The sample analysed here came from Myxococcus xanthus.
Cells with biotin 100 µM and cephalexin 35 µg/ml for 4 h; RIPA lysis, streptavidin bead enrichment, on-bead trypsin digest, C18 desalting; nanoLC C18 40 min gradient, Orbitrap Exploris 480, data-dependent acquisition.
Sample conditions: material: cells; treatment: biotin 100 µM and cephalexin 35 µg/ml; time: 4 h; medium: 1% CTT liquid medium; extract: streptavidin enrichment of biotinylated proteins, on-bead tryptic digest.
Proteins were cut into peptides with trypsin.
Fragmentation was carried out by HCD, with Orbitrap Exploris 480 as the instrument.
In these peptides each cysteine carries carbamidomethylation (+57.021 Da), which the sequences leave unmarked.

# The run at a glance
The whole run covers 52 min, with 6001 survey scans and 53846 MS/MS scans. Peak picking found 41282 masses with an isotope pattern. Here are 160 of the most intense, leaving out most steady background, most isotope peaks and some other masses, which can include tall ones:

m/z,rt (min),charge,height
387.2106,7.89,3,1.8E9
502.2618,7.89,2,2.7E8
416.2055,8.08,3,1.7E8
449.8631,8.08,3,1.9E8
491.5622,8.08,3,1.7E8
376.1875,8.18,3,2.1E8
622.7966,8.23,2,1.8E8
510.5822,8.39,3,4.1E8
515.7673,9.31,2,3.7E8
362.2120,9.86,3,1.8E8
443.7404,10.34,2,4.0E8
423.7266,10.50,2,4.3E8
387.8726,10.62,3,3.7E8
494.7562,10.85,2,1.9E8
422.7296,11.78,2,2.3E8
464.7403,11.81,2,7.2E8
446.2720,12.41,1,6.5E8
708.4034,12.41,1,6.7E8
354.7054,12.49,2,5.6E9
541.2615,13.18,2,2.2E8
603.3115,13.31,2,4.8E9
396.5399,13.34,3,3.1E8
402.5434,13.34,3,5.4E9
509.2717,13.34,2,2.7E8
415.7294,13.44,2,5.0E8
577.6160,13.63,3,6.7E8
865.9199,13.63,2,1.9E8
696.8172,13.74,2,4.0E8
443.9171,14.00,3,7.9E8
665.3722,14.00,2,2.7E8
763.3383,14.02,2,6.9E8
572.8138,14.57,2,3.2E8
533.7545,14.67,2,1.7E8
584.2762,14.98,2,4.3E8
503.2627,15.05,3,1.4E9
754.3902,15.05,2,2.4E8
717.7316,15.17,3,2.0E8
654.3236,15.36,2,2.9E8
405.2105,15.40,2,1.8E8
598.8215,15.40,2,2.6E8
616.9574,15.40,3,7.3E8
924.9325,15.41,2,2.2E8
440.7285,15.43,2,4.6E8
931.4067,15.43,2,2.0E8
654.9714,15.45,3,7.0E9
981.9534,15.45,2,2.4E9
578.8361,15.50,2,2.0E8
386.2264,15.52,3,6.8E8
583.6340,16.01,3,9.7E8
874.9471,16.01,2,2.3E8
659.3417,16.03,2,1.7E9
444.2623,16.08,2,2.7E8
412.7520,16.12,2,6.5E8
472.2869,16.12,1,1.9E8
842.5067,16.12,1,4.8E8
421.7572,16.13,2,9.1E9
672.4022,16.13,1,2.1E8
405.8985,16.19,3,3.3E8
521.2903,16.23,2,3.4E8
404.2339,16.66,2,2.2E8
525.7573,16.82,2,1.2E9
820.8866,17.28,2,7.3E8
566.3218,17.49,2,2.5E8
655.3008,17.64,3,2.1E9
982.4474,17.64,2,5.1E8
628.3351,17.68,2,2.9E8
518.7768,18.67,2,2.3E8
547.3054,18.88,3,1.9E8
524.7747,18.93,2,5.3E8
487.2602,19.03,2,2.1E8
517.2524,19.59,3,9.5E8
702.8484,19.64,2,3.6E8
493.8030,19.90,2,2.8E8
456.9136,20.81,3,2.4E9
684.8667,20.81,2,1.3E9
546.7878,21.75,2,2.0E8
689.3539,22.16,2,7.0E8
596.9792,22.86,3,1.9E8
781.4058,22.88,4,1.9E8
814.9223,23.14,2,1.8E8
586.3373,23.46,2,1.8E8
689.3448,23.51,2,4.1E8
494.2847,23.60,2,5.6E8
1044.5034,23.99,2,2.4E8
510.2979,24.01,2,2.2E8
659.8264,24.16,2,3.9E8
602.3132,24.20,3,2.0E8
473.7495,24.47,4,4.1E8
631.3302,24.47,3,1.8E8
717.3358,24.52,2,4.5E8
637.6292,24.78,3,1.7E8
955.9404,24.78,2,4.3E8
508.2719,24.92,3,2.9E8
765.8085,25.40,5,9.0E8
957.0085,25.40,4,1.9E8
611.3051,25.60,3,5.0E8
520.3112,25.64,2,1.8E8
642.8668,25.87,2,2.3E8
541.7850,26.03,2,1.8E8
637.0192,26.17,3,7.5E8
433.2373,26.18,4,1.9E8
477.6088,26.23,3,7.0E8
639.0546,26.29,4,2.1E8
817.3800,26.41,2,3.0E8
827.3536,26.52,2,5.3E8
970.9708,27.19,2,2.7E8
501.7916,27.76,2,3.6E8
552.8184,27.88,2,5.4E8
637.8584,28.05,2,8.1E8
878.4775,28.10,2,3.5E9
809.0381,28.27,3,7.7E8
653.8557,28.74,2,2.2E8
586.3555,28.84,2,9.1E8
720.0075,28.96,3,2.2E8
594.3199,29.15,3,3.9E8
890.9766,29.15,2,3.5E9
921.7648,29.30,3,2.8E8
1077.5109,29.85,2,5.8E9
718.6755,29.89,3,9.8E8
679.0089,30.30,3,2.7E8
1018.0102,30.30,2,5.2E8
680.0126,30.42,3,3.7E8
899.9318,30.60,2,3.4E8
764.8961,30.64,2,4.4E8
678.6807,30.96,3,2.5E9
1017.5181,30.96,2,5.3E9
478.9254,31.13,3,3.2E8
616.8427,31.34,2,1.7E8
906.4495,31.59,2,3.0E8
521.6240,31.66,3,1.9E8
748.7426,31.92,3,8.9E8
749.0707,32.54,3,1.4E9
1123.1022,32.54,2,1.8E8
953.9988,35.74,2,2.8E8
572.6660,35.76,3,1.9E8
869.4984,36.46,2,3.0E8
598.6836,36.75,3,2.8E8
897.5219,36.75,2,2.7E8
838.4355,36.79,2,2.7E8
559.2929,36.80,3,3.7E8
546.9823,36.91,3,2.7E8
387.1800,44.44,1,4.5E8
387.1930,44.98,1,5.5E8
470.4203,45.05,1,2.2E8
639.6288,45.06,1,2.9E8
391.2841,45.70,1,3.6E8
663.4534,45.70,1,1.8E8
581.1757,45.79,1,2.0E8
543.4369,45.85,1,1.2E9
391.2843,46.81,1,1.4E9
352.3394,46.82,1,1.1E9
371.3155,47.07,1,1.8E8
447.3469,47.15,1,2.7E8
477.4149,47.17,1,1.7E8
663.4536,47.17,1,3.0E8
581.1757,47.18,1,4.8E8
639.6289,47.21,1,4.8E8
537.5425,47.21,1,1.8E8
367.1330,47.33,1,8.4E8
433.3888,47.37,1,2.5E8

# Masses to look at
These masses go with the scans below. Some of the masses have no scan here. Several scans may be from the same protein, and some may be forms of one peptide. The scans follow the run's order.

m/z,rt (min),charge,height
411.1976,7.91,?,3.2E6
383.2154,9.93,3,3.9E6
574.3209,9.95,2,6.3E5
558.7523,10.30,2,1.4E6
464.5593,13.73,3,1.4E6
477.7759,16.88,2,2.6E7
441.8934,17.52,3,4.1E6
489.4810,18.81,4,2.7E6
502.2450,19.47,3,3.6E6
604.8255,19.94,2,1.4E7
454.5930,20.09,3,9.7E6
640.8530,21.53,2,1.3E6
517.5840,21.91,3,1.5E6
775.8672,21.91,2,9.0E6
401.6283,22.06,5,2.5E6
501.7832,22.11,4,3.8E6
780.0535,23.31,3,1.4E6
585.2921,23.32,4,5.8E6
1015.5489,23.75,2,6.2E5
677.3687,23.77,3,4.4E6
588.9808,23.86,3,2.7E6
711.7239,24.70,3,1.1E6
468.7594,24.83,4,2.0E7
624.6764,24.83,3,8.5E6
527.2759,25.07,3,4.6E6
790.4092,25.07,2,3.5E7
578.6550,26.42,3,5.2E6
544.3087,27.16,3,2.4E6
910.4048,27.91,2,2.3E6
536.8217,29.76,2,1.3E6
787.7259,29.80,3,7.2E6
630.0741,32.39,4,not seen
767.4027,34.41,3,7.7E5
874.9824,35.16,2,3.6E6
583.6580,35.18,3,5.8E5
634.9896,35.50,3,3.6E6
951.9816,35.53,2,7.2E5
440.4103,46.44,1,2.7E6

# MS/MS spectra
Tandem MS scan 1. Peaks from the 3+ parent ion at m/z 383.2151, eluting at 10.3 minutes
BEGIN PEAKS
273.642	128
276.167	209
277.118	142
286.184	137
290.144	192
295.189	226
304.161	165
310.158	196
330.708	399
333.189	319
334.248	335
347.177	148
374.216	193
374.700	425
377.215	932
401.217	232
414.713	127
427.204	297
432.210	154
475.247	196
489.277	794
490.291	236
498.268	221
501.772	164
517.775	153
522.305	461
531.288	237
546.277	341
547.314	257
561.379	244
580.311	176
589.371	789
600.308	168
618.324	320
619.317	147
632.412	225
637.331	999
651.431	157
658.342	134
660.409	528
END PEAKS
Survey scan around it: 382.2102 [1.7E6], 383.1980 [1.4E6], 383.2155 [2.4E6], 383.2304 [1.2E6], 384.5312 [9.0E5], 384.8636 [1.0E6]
Fragment matches: 377.215 y3; 547.314 y5; 490.291 y4; 276.167 y2; 517.775 y9^2; 658.342 b6
Best candidate: IKEETGLTTR (confidence 0.99)

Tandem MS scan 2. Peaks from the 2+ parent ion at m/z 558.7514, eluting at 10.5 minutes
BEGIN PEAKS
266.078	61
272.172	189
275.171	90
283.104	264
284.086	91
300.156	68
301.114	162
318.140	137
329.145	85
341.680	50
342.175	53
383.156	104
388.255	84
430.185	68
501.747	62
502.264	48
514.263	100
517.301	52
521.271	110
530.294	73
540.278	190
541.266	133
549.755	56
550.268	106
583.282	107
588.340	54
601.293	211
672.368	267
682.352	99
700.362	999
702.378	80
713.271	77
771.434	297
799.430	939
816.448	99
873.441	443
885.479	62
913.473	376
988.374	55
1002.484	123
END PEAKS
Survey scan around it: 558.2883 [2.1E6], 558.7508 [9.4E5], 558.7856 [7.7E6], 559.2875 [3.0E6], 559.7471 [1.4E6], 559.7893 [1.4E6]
Fragment matches: 713.271 y6; 549.755 prec-18^2
Best candidate: KGAFPDEEHS (confidence 0.60)

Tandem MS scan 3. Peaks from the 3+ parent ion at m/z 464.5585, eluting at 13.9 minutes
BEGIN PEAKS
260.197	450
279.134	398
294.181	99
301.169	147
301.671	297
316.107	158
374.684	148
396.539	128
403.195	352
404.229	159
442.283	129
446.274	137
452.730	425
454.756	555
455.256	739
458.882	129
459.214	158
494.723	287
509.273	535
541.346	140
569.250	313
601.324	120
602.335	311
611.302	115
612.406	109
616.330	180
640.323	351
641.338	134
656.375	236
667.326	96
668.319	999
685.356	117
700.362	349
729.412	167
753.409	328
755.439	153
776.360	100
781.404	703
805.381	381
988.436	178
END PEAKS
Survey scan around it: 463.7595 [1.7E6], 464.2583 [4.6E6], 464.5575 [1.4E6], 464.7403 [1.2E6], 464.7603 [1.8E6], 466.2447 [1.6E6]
Fragment matches: 494.723 y8^2; 988.436 y8; 404.229 b4; 459.214 prec-17^3 13C; 458.882 prec-17^3; 776.360 y6; 294.181 y2
Best candidate: KGAFPDEEHSFK (confidence 0.90)

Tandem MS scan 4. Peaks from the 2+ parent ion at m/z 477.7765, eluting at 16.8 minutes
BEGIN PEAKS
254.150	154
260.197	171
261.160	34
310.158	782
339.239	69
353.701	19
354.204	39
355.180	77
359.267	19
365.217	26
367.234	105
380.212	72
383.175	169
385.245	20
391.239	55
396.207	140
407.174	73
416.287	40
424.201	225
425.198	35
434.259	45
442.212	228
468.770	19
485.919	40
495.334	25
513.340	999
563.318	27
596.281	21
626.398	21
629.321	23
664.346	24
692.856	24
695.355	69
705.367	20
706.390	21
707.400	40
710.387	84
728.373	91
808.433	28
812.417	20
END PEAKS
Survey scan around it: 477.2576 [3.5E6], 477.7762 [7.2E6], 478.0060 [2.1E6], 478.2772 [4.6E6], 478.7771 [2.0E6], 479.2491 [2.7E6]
Fragment matches: 513.340 y5; 442.212 b2; 424.201 b2-18; 260.197 y2; 254.150 internal PGV; 396.207 b6-17^2; 367.234 internal PGVI; 695.355 b5; 434.259 y6^2; 416.287 y4; 808.433 b6; 596.281 b4; 359.267 y3; 468.770 prec-18^2
Best candidate: SK(+226.08)PGVIK (confidence 0.90)

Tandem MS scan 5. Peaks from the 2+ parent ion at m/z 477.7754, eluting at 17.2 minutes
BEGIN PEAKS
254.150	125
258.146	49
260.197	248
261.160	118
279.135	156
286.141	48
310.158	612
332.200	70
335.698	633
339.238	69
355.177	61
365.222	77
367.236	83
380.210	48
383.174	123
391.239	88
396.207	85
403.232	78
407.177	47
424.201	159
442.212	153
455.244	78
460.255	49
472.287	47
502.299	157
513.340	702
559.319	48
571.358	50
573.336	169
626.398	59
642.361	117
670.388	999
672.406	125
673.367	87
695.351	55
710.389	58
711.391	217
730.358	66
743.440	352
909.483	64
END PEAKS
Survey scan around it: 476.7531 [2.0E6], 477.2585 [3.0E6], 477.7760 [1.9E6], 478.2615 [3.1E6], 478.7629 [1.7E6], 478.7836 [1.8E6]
The same neutral mass and time as scan 4, whose b2, b5, y2 and y5 are here too. So it is probably the same peptide, though this scan can't settle it alone.
Fragment matches: no assignments
Best candidate: unidentified

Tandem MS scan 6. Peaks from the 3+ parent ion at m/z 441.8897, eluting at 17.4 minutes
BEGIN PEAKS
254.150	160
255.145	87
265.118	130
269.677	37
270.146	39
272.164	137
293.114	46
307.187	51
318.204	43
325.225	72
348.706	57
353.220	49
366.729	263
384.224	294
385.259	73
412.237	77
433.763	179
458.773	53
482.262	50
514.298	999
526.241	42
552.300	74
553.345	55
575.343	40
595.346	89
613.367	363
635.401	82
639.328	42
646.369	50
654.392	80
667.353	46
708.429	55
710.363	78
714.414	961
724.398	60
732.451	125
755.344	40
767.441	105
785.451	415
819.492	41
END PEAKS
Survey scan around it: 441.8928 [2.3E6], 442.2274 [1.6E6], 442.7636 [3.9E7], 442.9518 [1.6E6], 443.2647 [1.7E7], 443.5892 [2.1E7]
Fragment matches: 366.729 y6^2; 265.118 a2; 732.451 y6; 635.401 y5; 458.773 y8^2; 293.114 b2; 318.204 y5^2; 819.492 y7; 269.677 y4^2
Best candidate: YEDPSPPHLLR (confidence 0.40); or YEDPSPPHLIR (confidence 0.40)
These differ only by I and L, which have the same mass.

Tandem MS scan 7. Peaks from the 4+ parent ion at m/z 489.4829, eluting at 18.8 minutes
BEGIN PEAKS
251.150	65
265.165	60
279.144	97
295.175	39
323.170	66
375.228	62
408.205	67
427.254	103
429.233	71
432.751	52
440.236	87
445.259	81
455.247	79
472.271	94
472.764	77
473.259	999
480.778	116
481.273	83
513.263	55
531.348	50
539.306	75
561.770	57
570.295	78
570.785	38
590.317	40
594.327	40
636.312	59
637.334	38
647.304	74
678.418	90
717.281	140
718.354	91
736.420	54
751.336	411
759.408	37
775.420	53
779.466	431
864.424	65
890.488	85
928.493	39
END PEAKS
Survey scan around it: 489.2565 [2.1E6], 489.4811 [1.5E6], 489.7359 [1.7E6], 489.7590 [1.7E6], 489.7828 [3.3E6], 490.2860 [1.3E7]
Fragment matches: 717.281 b6; 561.770 y9-17^2; 513.263 y8^2; 775.420 y6
Best candidate: DSHTFEVNSYEELKEK (confidence 0.60)
Apparently also in the isolation window: LDRFDAPLVHQR [z=3] - 440.236 y3; 539.306 y4; 718.354 b6; 928.493 b8

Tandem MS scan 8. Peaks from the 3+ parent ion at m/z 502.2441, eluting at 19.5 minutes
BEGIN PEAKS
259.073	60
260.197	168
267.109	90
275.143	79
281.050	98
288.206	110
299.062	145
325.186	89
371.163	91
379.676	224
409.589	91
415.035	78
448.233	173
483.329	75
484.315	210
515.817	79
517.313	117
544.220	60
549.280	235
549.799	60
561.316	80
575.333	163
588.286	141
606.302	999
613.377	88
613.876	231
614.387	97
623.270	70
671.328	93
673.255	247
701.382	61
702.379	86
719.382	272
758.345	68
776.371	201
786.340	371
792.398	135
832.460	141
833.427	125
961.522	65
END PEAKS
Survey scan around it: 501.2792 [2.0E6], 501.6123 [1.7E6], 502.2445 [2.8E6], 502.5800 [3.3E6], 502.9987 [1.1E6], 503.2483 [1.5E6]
Fragment matches: 606.302 y5; 786.340 b6; 719.382 y6; 673.255 b5; 549.280 y4; 448.233 y3; 832.460 y7; 588.286 y5-18; 288.206 y2; 671.328 y11^2; 267.109 internal EH; 275.143 y4^2; 758.345 a6; 961.522 y8; 701.382 y6-18; 549.799 y9^2; 544.220 b4
Best candidate: YNEHELIGTCLR (confidence 0.99)

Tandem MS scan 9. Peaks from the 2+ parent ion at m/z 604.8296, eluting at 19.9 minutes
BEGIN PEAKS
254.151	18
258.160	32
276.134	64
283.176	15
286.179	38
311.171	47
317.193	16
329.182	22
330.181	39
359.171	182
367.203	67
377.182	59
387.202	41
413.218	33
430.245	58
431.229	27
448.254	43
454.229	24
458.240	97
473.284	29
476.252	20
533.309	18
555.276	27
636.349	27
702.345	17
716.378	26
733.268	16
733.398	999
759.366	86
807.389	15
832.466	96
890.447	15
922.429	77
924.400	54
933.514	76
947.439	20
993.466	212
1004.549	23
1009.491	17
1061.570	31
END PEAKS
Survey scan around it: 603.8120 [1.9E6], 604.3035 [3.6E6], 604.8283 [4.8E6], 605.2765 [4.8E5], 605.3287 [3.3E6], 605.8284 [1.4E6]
Fragment matches: 733.398 y7; 359.171 b4-18; 458.240 b5-18; 832.466 y8; 933.514 y9; 367.203 y7^2; 276.134 b3; 377.182 b4; 448.254 a5; 1061.570 y11; 473.284 y5; 636.349 y6; 716.378 y7-17; 1004.549 y10; 329.182 internal GATV; 476.252 b5; 317.193 y3
Best candidate: FGATVPYGVAAR (confidence 0.90)

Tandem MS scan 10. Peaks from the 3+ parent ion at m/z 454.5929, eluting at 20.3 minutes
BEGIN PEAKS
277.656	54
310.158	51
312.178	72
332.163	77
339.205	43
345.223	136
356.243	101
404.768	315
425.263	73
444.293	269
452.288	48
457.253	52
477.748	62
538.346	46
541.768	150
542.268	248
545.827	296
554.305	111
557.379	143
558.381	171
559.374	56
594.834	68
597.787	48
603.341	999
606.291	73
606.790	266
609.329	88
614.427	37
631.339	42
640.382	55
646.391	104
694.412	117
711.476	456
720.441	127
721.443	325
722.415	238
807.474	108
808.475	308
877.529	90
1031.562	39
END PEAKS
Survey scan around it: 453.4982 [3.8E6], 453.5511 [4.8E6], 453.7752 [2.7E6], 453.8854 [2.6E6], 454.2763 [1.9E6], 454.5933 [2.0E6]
Fragment matches: 603.341 y10^2; 545.827 y9^2; 877.529 y7; 425.263 y3; 312.178 y2; 594.834 y10-17^2; 538.346 y4
Best candidate: GVDGRPLELIHR (confidence 0.99)
Apparently also in the isolation window: VSYLVAVR [z=2] - 345.223 y3; 444.293 y4; 557.379 y5; 720.441 y6; 807.474 y7

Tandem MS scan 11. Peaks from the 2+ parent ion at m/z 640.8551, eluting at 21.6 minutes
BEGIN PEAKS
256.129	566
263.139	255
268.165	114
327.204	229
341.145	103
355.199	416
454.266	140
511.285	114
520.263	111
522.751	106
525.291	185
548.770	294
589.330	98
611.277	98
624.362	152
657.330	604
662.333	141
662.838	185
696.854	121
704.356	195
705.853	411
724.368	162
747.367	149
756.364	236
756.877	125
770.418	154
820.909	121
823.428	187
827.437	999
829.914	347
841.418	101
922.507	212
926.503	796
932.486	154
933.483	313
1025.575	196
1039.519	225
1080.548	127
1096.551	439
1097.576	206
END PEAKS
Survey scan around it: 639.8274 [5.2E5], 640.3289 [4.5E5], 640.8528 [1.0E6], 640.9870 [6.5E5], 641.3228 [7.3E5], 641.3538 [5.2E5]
Fragment matches: 827.437 y8; 926.503 y9; 657.330 y6; 256.129 b3; 355.199 b4; 327.204 a4; 1025.575 y10; 770.418 y7; 454.266 b5; 268.165 internal PAV; 511.285 b6
Best candidate: SPAVVGLPNVDGR (confidence 0.90)

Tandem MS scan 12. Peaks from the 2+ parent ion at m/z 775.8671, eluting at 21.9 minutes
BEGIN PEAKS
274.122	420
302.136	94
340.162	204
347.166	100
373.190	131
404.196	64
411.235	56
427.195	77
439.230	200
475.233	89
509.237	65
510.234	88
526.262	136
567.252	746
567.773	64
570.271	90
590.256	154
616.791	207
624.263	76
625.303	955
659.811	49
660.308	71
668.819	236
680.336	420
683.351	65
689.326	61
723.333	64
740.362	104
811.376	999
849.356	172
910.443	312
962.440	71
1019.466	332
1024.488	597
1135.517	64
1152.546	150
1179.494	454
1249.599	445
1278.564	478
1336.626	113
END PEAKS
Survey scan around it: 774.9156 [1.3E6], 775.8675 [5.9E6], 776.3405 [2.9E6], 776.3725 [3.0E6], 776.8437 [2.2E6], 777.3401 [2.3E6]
Fragment matches: 811.376 y7; 625.303 y11^2; 567.252 y5; 1024.488 y9; 1249.599 y11; 680.336 y6; 910.443 y8; 668.819 y12^2; 616.791 y11-17^2; 340.162 internal PQN; 439.230 internal PQNV; 1152.546 y10; 1336.626 y12; 740.362 b7; 347.166 y3; 302.136 b3; 570.271 internal PQNVM; 510.234 y4; 427.195 internal SPQN; 624.263 b6-17; 660.308 y12-17^2; 683.351 internal PQNVMI; 509.237 b5-18; 567.773 y10-18^2; 723.333 b7-17; 1135.517 y10-17; 659.811 y12-18^2
Best candidate: DVSPQNVMIGYDGR (confidence 0.99)
Apparently also in the isolation window: CIVCGLCVDACPK [z=2] - 274.122 b2; 373.190 b3; 404.196 y3; 475.233 y4; 590.256 y5; 689.326 y6; 849.356 y7; 962.440 y8; 1019.466 y9; 1179.494 y10; 1278.564 y11

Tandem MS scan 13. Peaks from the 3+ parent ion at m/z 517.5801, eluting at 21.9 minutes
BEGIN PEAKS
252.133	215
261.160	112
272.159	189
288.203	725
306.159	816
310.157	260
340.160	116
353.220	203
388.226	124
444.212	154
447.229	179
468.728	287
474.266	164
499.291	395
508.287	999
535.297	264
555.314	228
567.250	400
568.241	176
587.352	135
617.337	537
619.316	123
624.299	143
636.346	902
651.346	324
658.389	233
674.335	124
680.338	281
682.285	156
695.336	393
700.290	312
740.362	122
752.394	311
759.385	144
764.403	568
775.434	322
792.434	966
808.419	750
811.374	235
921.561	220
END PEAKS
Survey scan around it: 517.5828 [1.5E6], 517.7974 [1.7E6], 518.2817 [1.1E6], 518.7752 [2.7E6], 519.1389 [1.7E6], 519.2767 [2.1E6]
Same neutral mass as scan 12, in a different charge state and at about the same time. Shared peaks include that scan's b7, y5, y6 and y7.
Fragment matches: 567.250 y5; 680.338 y6; 811.374 y7; 740.362 b7
Best candidate: DVSPQNVMIGYDGR (confidence 0.60)
Apparently also in the isolation window: QLGVTFNVR [z=2] - 499.291 b5; 535.297 y4; 636.346 y5; 792.434 y7

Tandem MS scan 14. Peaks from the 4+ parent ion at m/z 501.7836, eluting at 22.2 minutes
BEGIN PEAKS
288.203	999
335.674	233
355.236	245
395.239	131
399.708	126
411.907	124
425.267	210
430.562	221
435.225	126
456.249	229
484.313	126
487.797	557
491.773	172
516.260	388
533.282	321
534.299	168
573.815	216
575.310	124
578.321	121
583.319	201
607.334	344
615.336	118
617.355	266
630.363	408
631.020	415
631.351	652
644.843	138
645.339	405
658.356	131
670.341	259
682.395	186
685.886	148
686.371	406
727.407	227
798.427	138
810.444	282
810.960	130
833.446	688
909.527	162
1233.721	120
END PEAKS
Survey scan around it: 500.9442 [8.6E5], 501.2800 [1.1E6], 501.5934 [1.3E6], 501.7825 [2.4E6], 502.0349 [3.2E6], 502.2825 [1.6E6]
Fragment matches: 631.351 y17^3 13C; 631.020 y17^3; 607.334 y16^3; 810.444 y7; 617.355 y11^2; 583.319 y5; 682.395 y6; 491.773 b9^2; 909.527 y8; 685.886 y12^2; 810.960 y14^2; 411.907 y11^3; 1233.721 y11
Best candidate: IAAQLHHPNIVQVHELGK (confidence 0.99)

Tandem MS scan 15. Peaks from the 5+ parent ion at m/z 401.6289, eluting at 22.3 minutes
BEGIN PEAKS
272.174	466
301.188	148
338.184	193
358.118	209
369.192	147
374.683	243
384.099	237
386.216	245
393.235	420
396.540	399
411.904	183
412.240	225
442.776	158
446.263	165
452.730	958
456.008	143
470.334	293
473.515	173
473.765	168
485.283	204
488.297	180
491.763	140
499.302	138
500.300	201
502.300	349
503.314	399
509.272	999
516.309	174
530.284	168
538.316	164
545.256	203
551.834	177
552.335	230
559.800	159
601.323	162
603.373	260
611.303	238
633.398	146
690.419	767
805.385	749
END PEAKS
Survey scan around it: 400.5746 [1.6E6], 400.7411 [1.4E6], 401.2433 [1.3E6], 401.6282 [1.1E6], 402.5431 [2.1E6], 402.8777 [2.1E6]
Fragment matches: 386.216 b7^2; 412.240 y11^3 13C; 411.904 y11^3; 446.263 y4; 491.763 b9^2
Best candidate: IAAQLHHPNIVQVHELGK (confidence 0.60)

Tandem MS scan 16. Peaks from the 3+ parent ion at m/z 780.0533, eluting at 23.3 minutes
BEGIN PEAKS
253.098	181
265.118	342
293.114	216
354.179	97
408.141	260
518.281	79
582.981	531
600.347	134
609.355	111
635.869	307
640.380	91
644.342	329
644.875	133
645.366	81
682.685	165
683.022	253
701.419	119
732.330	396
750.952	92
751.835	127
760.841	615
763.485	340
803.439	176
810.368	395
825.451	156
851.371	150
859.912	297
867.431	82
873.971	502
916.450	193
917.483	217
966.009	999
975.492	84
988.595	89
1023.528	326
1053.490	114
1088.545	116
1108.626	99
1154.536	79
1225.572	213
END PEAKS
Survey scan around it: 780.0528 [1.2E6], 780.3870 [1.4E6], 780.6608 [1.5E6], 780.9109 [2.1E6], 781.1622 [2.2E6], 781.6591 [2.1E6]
Fragment matches: 966.009 y17^2; 873.971 y15^2; 265.118 a2; 644.342 y17^3; 1023.528 y18^2; 408.141 b3; 683.022 y18^3 13C; 917.483 y16^2; 293.114 b2; 803.439 y7; 682.685 y18^3; 825.451 y14^2; 640.380 y6
Best candidate: YEDPSPPHLIRDDYPPALSR (confidence 0.90)

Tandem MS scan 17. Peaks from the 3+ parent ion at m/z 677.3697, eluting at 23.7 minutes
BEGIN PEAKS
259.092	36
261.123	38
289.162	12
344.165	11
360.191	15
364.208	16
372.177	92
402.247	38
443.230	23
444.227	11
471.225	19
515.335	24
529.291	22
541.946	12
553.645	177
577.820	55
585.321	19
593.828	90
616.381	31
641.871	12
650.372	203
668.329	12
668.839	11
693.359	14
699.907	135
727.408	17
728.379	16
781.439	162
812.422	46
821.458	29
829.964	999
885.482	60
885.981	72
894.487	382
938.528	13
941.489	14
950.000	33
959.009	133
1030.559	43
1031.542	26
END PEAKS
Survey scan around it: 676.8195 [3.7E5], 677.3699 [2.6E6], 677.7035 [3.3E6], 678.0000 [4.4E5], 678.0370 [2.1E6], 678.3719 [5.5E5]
Fragment matches: 829.964 y14^2; 894.487 y15^2; 650.372 y11^2; 553.645 y14^3; 781.439 y13^2; 699.907 y12^2; 959.009 y16^2; 372.177 b3; 593.828 y10^2; 885.981 y15-17^2; 885.482 y15-18^2; 1030.559 y9; 402.247 y3; 261.123 internal PY; 259.092 internal EE; 950.000 y16-18^2; 616.381 y5; 821.458 y14-17^2; 515.335 y4; 585.321 y10-17^2; 727.408 y6-18; 364.208 y6-18^2; 360.191 internal PYV; 289.162 y2
Best candidate: LEEPYVIRPTSETIINR (confidence 0.99)

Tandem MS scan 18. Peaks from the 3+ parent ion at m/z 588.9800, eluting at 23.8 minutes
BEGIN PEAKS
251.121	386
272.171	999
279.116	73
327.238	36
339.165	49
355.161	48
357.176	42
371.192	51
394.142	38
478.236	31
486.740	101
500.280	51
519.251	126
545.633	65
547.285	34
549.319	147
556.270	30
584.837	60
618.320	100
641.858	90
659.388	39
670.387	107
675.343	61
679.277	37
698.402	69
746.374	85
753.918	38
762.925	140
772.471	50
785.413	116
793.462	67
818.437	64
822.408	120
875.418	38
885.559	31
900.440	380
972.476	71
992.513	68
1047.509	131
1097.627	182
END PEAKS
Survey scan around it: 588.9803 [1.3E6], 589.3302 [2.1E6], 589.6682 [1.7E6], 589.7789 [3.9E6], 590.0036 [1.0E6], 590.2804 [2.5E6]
Fragment matches: 251.121 y4-18^2; 519.251 y4; 486.740 y8^2; 618.320 y5; 746.374 y6; 972.476 y8; 793.462 b7; 339.165 internal EQV-18; 355.161 internal PEQ; 357.176 internal EQV; 875.418 y7
Best candidate: GKFLYLAPEQVSQER (confidence 0.90)
Apparently also in the isolation window: MFDDGLIDPR [z=2] - 272.171 y2; 279.116 b2; 394.142 b3; 500.280 y4; 670.387 y6; 679.277 b6; 785.413 y7; 900.440 y8; 1047.509 y9

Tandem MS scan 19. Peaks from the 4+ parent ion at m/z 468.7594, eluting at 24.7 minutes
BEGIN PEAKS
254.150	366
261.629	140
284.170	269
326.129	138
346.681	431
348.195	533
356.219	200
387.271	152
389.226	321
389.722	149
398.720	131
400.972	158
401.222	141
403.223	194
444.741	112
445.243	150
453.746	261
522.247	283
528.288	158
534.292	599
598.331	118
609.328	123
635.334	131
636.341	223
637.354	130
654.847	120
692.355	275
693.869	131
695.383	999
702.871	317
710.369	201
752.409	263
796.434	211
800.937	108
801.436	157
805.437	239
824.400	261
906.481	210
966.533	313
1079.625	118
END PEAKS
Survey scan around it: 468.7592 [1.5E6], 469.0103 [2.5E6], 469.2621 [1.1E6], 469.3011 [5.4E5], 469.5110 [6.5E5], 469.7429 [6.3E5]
Fragment matches: 695.383 y6; 534.292 y15^3; 348.195 y6^2; 254.150 b3-18; 702.871 y13^2; 966.533 y9; 522.247 internal PVMGH; 284.170 y2; 752.409 y14^2; 453.746 b9^2; 796.434 y7; 906.481 b9; 400.972 y15^4; 801.436 y15^2 13C; 401.222 y15^4 13C; 326.129 internal MGH; 398.720 y7^2; 635.334 internal PVMGHL; 693.869 y13-18^2; 637.354 y12^2; 598.331 y5; 1079.625 y10; 444.741 b9-18^2; 800.937 y15^2
Best candidate: ASIPVMGHLGLTPQSVHK (confidence 0.99)

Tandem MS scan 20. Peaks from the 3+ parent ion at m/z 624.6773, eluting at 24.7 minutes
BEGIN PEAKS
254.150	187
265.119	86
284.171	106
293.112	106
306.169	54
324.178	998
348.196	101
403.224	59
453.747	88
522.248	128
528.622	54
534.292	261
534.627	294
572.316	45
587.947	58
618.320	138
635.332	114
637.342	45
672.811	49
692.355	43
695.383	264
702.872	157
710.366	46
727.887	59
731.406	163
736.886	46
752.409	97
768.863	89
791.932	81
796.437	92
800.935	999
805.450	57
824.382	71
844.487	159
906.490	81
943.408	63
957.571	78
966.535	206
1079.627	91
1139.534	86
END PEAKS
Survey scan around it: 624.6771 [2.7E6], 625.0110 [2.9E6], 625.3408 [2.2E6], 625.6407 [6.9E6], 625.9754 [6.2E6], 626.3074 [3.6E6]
The same neutral mass as scan 19, in a different charge state and at about the same time. Shared peaks include that scan's y6^2, y7, y9, y10, y13^2, y14^2, y15^2 and y15^3.
Fragment matches: 800.935 y15^2; 534.627 y15^3 13C; 695.383 y6; 534.292 y15^3; 966.535 y9; 254.150 b3-18; 702.872 y13^2; 522.248 internal PVMGH; 635.332 internal PVMGHL; 284.171 y2; 348.196 y6^2; 752.409 y14^2; 796.437 y7; 1079.627 y10; 453.747 b9^2; 791.932 y15-18^2; 906.490 b9; 736.886 b15-17^2
Best candidate: ASIPVMGHLGLTPQSVHK (confidence 0.99)

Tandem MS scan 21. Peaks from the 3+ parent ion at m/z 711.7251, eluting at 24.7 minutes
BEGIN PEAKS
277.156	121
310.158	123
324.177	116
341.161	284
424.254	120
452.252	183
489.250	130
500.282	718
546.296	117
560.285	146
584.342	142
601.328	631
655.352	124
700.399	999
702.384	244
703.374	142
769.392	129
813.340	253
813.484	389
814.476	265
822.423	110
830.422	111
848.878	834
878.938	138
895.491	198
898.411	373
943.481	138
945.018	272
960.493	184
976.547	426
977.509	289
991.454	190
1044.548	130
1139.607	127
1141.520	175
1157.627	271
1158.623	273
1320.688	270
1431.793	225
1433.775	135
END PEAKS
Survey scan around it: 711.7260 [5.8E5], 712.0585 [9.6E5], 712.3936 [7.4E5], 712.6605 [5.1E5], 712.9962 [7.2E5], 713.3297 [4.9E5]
Fragment matches: 700.399 y7; 500.282 y5; 601.328 y6; 976.547 y9; 813.484 y8; 1158.623 b11 13C; 945.018 y18^2; 1157.627 b11; 1320.688 b12; 702.384 b6; 1431.793 y14; 895.491 y17^2; 1433.775 b13; 1044.548 b10; 1139.607 b11-18; 277.156 internal LY
Best candidate: MLVTEKPTGSLYIVTPQGAK (confidence 0.90)

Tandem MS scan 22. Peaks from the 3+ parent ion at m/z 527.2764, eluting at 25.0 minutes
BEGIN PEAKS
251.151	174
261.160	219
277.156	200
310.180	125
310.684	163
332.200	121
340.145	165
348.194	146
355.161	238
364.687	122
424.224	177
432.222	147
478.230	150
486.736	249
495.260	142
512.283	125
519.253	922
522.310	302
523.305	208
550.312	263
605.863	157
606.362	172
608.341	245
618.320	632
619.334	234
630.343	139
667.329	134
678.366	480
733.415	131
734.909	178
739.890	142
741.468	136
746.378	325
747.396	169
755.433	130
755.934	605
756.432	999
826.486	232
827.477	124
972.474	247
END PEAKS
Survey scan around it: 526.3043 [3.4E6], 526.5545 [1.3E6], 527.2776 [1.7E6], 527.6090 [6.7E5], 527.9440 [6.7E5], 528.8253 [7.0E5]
Against scan 18, the neutral mass is about 185.11 Da lighter. Shared peaks include scan 18's y4, y5, y6, y8 and y8^2. Moved by the same mass: that scan's b7 to 608.341 (b5 here).
Fragment matches: 519.253 y4; 618.320 y5; 746.378 y6; 486.736 y8^2; 972.474 y8; 608.341 b5; 355.161 internal PEQ; 261.160 b2; 424.224 b3; 478.230 y8-17^2; 432.222 y3; 348.194 internal YLA; 364.687 y6-18^2
Best candidate: FLYLAPEQVSQER (confidence 0.99)

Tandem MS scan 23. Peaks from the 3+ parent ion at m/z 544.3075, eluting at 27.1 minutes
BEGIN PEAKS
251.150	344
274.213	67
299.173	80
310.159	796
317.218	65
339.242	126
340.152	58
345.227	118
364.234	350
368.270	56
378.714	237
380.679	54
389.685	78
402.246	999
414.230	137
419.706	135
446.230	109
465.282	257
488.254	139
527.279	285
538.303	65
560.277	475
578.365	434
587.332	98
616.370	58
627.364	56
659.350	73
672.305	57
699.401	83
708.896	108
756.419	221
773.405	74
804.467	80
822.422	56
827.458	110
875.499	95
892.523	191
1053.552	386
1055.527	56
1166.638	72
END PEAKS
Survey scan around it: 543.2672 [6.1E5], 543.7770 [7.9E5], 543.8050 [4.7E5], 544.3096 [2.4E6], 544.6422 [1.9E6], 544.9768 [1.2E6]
Fragment matches: 402.246 y4; 578.365 b5; 1053.552 y8; 364.234 internal ILH; 251.150 internal LH; 527.279 y8^2; 465.282 b4; 378.714 y5^2; 756.419 y5; 414.230 y6^2; 345.227 y3; 827.458 y6; 708.896 y11^2; 875.499 b8; 804.467 b7; 1166.638 y9; 538.303 prec-18^3; 822.422 internal PEAK(+226.08)GL
Best candidate: TILHIPEAK(+226.08)GLGR (confidence 0.90)

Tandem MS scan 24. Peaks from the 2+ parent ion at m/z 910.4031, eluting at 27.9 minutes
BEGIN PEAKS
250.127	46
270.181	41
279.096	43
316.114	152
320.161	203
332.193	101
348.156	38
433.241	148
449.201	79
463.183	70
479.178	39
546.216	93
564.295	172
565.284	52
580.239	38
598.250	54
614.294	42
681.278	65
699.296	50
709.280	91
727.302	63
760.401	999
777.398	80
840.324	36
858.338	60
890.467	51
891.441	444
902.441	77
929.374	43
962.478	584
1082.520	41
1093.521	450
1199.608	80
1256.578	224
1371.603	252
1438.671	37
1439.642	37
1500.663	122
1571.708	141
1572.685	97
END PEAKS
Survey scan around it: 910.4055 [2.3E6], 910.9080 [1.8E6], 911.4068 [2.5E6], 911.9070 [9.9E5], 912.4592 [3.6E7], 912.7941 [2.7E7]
Fragment matches: 760.401 y7; 962.478 y9; 1093.521 y10; 891.441 y8; 1371.603 y12; 1256.578 y11; 320.161 b3; 316.114 internal AED; 433.241 y4; 1571.708 y14; 1500.663 y13; 332.193 y3; 546.216 b5-18; 709.280 b6-18; 449.201 b4; 463.183 internal FAED; 727.302 b6; 858.338 b7; 699.296 a6; 279.096 internal DY; 929.374 b8; 614.294 internal PVMTGQ; 479.178 internal AEDY; 348.156 internal FAE; 840.324 b7-18
Best candidate: TFAEDYMAMPVMTGQK (confidence 0.99)

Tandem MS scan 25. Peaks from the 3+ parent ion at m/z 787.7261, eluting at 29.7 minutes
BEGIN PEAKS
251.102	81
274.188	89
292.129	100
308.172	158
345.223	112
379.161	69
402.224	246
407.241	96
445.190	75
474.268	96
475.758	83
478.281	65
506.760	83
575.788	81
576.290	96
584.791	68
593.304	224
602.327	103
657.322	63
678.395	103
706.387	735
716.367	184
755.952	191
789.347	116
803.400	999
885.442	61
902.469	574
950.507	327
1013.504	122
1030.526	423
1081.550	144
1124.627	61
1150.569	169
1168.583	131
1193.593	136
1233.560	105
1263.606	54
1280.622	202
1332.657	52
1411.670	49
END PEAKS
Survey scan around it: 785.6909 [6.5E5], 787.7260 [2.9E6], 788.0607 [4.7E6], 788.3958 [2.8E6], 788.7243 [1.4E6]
Fragment matches: 803.400 y7; 706.387 b7; 902.469 y8; 1030.526 y9; 950.507 b9; 402.224 b8^2; 593.304 b6; 1280.622 y11; 716.367 y6; 1150.569 b11-18; 308.172 b3; 1081.550 b10; 1193.593 y10; 1168.583 b11; 1013.504 y9-17; 345.223 y3; 602.327 y5; 678.395 a7; 292.129 internal YQ; 474.268 y4; 407.241 b4; 576.290 b11-18^2 13C; 274.188 y2; 475.758 b9^2; 506.760 y9-18^2; 251.102 internal SY; 575.788 b11-18^2; 379.161 internal SYQ; 584.791 b11^2; 478.281 b5; 657.322 b12-18^2; 885.442 y8-17; 1263.606 y11-17; 1411.670 y12
Best candidate: AHVVADLPFMSYQVSNQEAVR (confidence 0.99)

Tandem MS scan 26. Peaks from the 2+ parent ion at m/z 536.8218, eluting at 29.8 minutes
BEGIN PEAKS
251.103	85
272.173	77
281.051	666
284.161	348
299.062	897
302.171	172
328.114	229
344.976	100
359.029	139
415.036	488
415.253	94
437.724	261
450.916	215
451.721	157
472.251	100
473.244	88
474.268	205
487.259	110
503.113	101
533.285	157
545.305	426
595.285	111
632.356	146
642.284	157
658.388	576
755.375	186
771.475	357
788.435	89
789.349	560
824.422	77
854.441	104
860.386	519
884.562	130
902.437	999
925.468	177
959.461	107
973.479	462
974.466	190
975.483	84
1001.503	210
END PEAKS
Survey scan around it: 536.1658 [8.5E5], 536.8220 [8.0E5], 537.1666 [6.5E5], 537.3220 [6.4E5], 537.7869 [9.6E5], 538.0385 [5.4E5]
Fragment matches: 658.388 y6; 545.305 y5; 771.475 y7; 284.161 b3-18; 474.268 y4; 302.171 b3; 884.562 y8; 415.253 b4
Best candidate: STLLLAALDR (confidence 0.99)

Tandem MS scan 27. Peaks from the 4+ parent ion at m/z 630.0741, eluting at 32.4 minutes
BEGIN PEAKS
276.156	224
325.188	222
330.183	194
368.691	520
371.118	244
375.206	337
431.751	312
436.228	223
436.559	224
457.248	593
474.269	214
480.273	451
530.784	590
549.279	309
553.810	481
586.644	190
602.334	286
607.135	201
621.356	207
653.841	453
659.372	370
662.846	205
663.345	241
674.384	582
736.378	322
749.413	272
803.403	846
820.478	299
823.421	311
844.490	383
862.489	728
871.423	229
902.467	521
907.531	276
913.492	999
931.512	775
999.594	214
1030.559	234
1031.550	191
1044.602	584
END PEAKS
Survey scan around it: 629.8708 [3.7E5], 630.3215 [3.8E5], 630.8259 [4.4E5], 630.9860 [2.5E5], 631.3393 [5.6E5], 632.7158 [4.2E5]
Compared with scan 25, this peptide measures about 156.11 Da heavier. Recurring here: that scan's y4, y5, y7 and y8. Shifted by that mass, divided by the ion's charge: that scan's b6 to 749.413 (b7 here), b7 to 862.489 (b8 here), b8^2 to 480.273 (b9^2 here), b9^2 to 553.810 (b10^2 here), b11^2 to 662.846 (b12^2 here).
Fragment matches: 803.403 y7; 862.489 b8; 457.248 y4-17; 902.467 y8; 553.810 b10^2; 653.841 b12-18^2; 480.273 b9^2; 844.490 b8-18; 375.206 b7^2; 431.751 b8^2; 602.334 y5; 749.413 b7; 663.345 b12^2 13C; 474.269 y4; 662.846 b12^2
Best candidate: RAHVVADLPFMSYQVSNQEAVR (confidence 0.90)

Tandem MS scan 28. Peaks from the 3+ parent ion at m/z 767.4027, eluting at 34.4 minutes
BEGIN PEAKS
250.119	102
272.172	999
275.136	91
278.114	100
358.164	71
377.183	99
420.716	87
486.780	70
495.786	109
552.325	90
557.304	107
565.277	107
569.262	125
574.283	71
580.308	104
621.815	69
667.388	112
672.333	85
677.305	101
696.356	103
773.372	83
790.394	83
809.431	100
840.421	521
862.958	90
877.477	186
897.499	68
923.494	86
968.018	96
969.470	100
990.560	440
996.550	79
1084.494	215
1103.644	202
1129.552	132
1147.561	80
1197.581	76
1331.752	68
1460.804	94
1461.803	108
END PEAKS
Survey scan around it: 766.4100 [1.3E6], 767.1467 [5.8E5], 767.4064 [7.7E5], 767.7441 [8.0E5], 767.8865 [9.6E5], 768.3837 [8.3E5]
Fragment matches: 272.172 y2; 840.421 y8; 990.560 b9; 1084.494 y10; 1103.644 b10; 877.477 b8; 495.786 b9^2; 1461.803 b13 13C; 557.304 y5; 580.308 b5; 969.470 y9; 1460.804 b13; 552.325 b10^2; 420.716 y8^2; 672.333 y6; 1197.581 y11; 358.164 internal LDE; 486.780 b9-18^2; 1331.752 b12
Best candidate: TLLHDPSLLLLDEPADGLDPR (confidence 0.90)

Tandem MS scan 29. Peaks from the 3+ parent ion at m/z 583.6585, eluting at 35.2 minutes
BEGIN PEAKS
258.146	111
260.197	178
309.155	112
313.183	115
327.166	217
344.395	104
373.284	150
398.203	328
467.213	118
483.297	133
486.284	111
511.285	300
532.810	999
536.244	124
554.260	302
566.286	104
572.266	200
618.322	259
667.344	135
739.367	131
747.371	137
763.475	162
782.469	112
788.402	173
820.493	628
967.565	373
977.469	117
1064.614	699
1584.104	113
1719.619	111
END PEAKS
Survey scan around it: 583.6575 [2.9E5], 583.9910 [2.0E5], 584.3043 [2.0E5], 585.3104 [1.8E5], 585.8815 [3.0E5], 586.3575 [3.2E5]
Fragment matches: 532.810 y9^2; 1064.614 y9; 820.493 y7; 967.565 y8; 398.203 internal PQTA; 554.260 b6-18; 511.285 internal PQTAI; 327.166 internal PQT; 572.266 b6; 260.197 y2; 763.475 y6; 373.284 y3; 667.344 b7-18; 309.155 internal PQT-18
Best candidate: SSPQTAIPFGNYLLIK (confidence 0.90)

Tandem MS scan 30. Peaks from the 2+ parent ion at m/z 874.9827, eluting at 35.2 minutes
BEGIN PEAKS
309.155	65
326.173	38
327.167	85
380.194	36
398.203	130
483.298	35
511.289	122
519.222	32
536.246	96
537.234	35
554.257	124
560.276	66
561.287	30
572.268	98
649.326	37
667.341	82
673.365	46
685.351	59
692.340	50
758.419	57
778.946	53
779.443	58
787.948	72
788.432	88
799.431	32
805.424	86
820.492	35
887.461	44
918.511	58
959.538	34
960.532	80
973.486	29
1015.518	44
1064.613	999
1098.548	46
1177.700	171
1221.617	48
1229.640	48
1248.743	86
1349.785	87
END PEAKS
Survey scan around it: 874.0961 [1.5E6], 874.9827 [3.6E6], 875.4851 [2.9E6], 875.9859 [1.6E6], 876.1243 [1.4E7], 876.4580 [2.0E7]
The same neutral mass as scan 29, at another charge and at about the same time. The peaks in common include that scan's b6, y7 and y9.
Fragment matches: 1064.613 y9; 1177.700 y10; 398.203 internal PQTA; 554.257 b6-18; 511.289 internal PQTAI; 572.268 b6; 1349.785 y12; 1248.743 y11; 327.167 internal PQT; 667.341 b7-18; 787.948 y14^2; 309.155 internal PQT-18; 685.351 b7; 779.443 y14-17^2; 778.946 y14-18^2; 692.340 internal PFGNYL; 820.492 y7
Best candidate: SSPQTAIPFGNYLLIK (confidence 0.90)

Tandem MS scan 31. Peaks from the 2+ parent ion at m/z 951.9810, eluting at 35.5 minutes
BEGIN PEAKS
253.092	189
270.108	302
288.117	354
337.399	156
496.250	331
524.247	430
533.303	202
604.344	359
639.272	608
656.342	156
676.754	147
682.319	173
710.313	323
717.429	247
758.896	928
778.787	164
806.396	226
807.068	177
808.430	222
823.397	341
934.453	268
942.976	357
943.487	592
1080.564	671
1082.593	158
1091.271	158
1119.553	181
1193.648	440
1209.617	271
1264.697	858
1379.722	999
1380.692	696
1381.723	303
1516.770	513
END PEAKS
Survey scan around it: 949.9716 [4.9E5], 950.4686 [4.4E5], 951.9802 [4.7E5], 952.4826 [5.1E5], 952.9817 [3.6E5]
Fragment matches: 1379.722 y13; 758.896 y14^2; 1264.697 y12; 1080.564 y10; 639.272 b6; 1516.770 y14; 1193.648 y11; 524.247 b5; 604.344 y6; 942.976 prec-18^2; 288.117 b3; 823.397 b8; 496.250 a5; 710.313 b7; 270.108 b3-18; 717.429 y7; 808.430 y15^2; 533.303 y5; 253.092 internal HD; 682.319 a7
Best candidate: ASEVHDALESFLASGTLR (confidence 0.99)

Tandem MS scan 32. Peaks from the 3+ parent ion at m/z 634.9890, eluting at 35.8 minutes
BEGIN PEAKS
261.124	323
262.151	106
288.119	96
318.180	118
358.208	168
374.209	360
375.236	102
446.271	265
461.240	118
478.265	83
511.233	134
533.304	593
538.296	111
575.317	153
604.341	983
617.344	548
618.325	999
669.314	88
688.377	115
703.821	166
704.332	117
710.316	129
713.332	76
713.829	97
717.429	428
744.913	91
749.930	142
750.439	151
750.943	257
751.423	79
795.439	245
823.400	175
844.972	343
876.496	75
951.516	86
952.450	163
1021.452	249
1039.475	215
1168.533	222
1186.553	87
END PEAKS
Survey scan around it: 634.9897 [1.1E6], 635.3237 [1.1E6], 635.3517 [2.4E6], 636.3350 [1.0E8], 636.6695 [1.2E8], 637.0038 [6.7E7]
Same neutral mass as scan 31, in a different charge state and at about the same time. Shared peaks include that scan's b3, b7, b8, y5, y6 and y7.
Fragment matches: 604.341 y6; 533.304 y5; 717.429 y7; 446.271 y4; 1021.452 b10-18; 1168.533 b11-18; 1039.475 b10; 823.400 b8; 952.450 b9; 511.233 b10-18^2; 710.316 b7; 288.119 b3; 1186.553 b11; 951.516 y9
Best candidate: ASEVHDALESFLASGTLR (confidence 0.99)

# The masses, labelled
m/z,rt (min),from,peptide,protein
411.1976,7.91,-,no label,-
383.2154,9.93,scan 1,IKEETGLTTR,proS
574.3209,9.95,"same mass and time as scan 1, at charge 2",IKEETGLTTR,proS
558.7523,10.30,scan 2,KGAFPDEEHS (uncertain),"panB, if the peptide is right"
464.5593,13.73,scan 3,KGAFPDEEHSFK,panB
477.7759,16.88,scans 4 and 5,SK(+226.08)PGVIK,non-specific serine/threonine protein kinase (Q1D958)
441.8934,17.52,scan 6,YEDPSPPHLLR (only a guess),"non-specific serine/threonine protein kinase (Q1D958), if the peptide is right"
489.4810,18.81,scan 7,DSHTFEVNSYEELKEK (uncertain),"proS, if the peptide is right"
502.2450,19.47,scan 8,YNEHELIGTCLR,proS
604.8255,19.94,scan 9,FGATVPYGVAAR,non-specific serine/threonine protein kinase (Q1D958)
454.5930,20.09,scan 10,GVDGRPLELIHR,non-specific serine/threonine protein kinase (Q1D958)
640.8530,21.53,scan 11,SPAVVGLPNVDGR,Lipoprotein (Q1DAB2)
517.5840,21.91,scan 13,DVSPQNVMIGYDGR (uncertain),"non-specific serine/threonine protein kinase (Q1D958), if the peptide is right"
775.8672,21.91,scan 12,DVSPQNVMIGYDGR,non-specific serine/threonine protein kinase (Q1D958)
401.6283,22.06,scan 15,IAAQLHHPNIVQVHELGK (uncertain),"non-specific serine/threonine protein kinase (Q1D958), if the peptide is right"
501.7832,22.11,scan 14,IAAQLHHPNIVQVHELGK,non-specific serine/threonine protein kinase (Q1D958)
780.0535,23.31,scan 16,YEDPSPPHLIRDDYPPALSR,non-specific serine/threonine protein kinase (Q1D958)
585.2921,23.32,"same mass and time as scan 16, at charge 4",YEDPSPPHLIRDDYPPALSR,non-specific serine/threonine protein kinase (Q1D958)
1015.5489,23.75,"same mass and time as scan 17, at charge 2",LEEPYVIRPTSETIINR,proS
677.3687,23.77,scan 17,LEEPYVIRPTSETIINR,proS
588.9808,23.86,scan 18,GKFLYLAPEQVSQER,non-specific serine/threonine protein kinase (Q1D958)
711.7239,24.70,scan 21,MLVTEKPTGSLYIVTPQGAK,Lipoprotein (Q1DAB2)
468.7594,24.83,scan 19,ASIPVMGHLGLTPQSVHK,panB
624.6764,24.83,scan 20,ASIPVMGHLGLTPQSVHK,panB
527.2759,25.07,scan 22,FLYLAPEQVSQER,non-specific serine/threonine protein kinase (Q1D958)
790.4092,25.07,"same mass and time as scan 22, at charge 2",FLYLAPEQVSQER,non-specific serine/threonine protein kinase (Q1D958)
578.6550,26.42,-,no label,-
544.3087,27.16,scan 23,TILHIPEAK(+226.08)GLGR,non-specific serine/threonine protein kinase (Q1D958)
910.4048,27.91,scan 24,TFAEDYMAMPVMTGQK,proS
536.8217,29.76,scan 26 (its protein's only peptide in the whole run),STLLLAALDR,radA (rests on one peptide)
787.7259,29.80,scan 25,AHVVADLPFMSYQVSNQEAVR,panB
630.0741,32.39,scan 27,RAHVVADLPFMSYQVSNQEAVR,panB
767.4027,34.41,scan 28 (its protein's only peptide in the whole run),TLLHDPSLLLLDEPADGLDPR,Multidrug ABC transporter ATP-binding protein (A0AAE6G5G5) (rests on one peptide)
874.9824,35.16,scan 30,SSPQTAIPFGNYLLIK,non-specific serine/threonine protein kinase (Q1D958)
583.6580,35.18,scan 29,SSPQTAIPFGNYLLIK,non-specific serine/threonine protein kinase (Q1D958)
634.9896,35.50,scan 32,ASEVHDALESFLASGTLR,non-specific serine/threonine protein kinase (Q1D958)
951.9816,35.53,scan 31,ASEVHDALESFLASGTLR,non-specific serine/threonine protein kinase (Q1D958)
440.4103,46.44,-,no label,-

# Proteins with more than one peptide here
- Scans 1, 8, 17 and 24: 4 peptides of Proline--tRNA ligase (proS, Q1CXV1). These scans cover residues 106-122, 188-203, 343-354 and 444-453 of its 483 residues. Scan 7 may belong here too.
- Scans 3, 19, 20, 25 and 27: 4 peptides of 3-methyl-2-oxobutanoate hydroxymethyltransferase (panB, Q1DAN9). These scans cover residues 79-100, 132-149 and 256-267 of its 305 residues. Scan 2 may belong here too.
- Scans 4, 9, 10, 12, 14, 16, 18, 22, 23, 29, 30, 31 and 32: 11 peptides of non-specific serine/threonine protein kinase (MXAN_2596, Q1D958). These scans cover residues 23-38, 85-102, 129-140, 157-182, 200-221, 259-278, 295-312 and 332-344 of its 841 residues. Scans 6, 13 and 15 may belong here too.
- Scans 11 and 21: 2 peptides of Lipoprotein (MXAN_2188, Q1DAB2). These scans cover residues 180-212 of its 502 residues.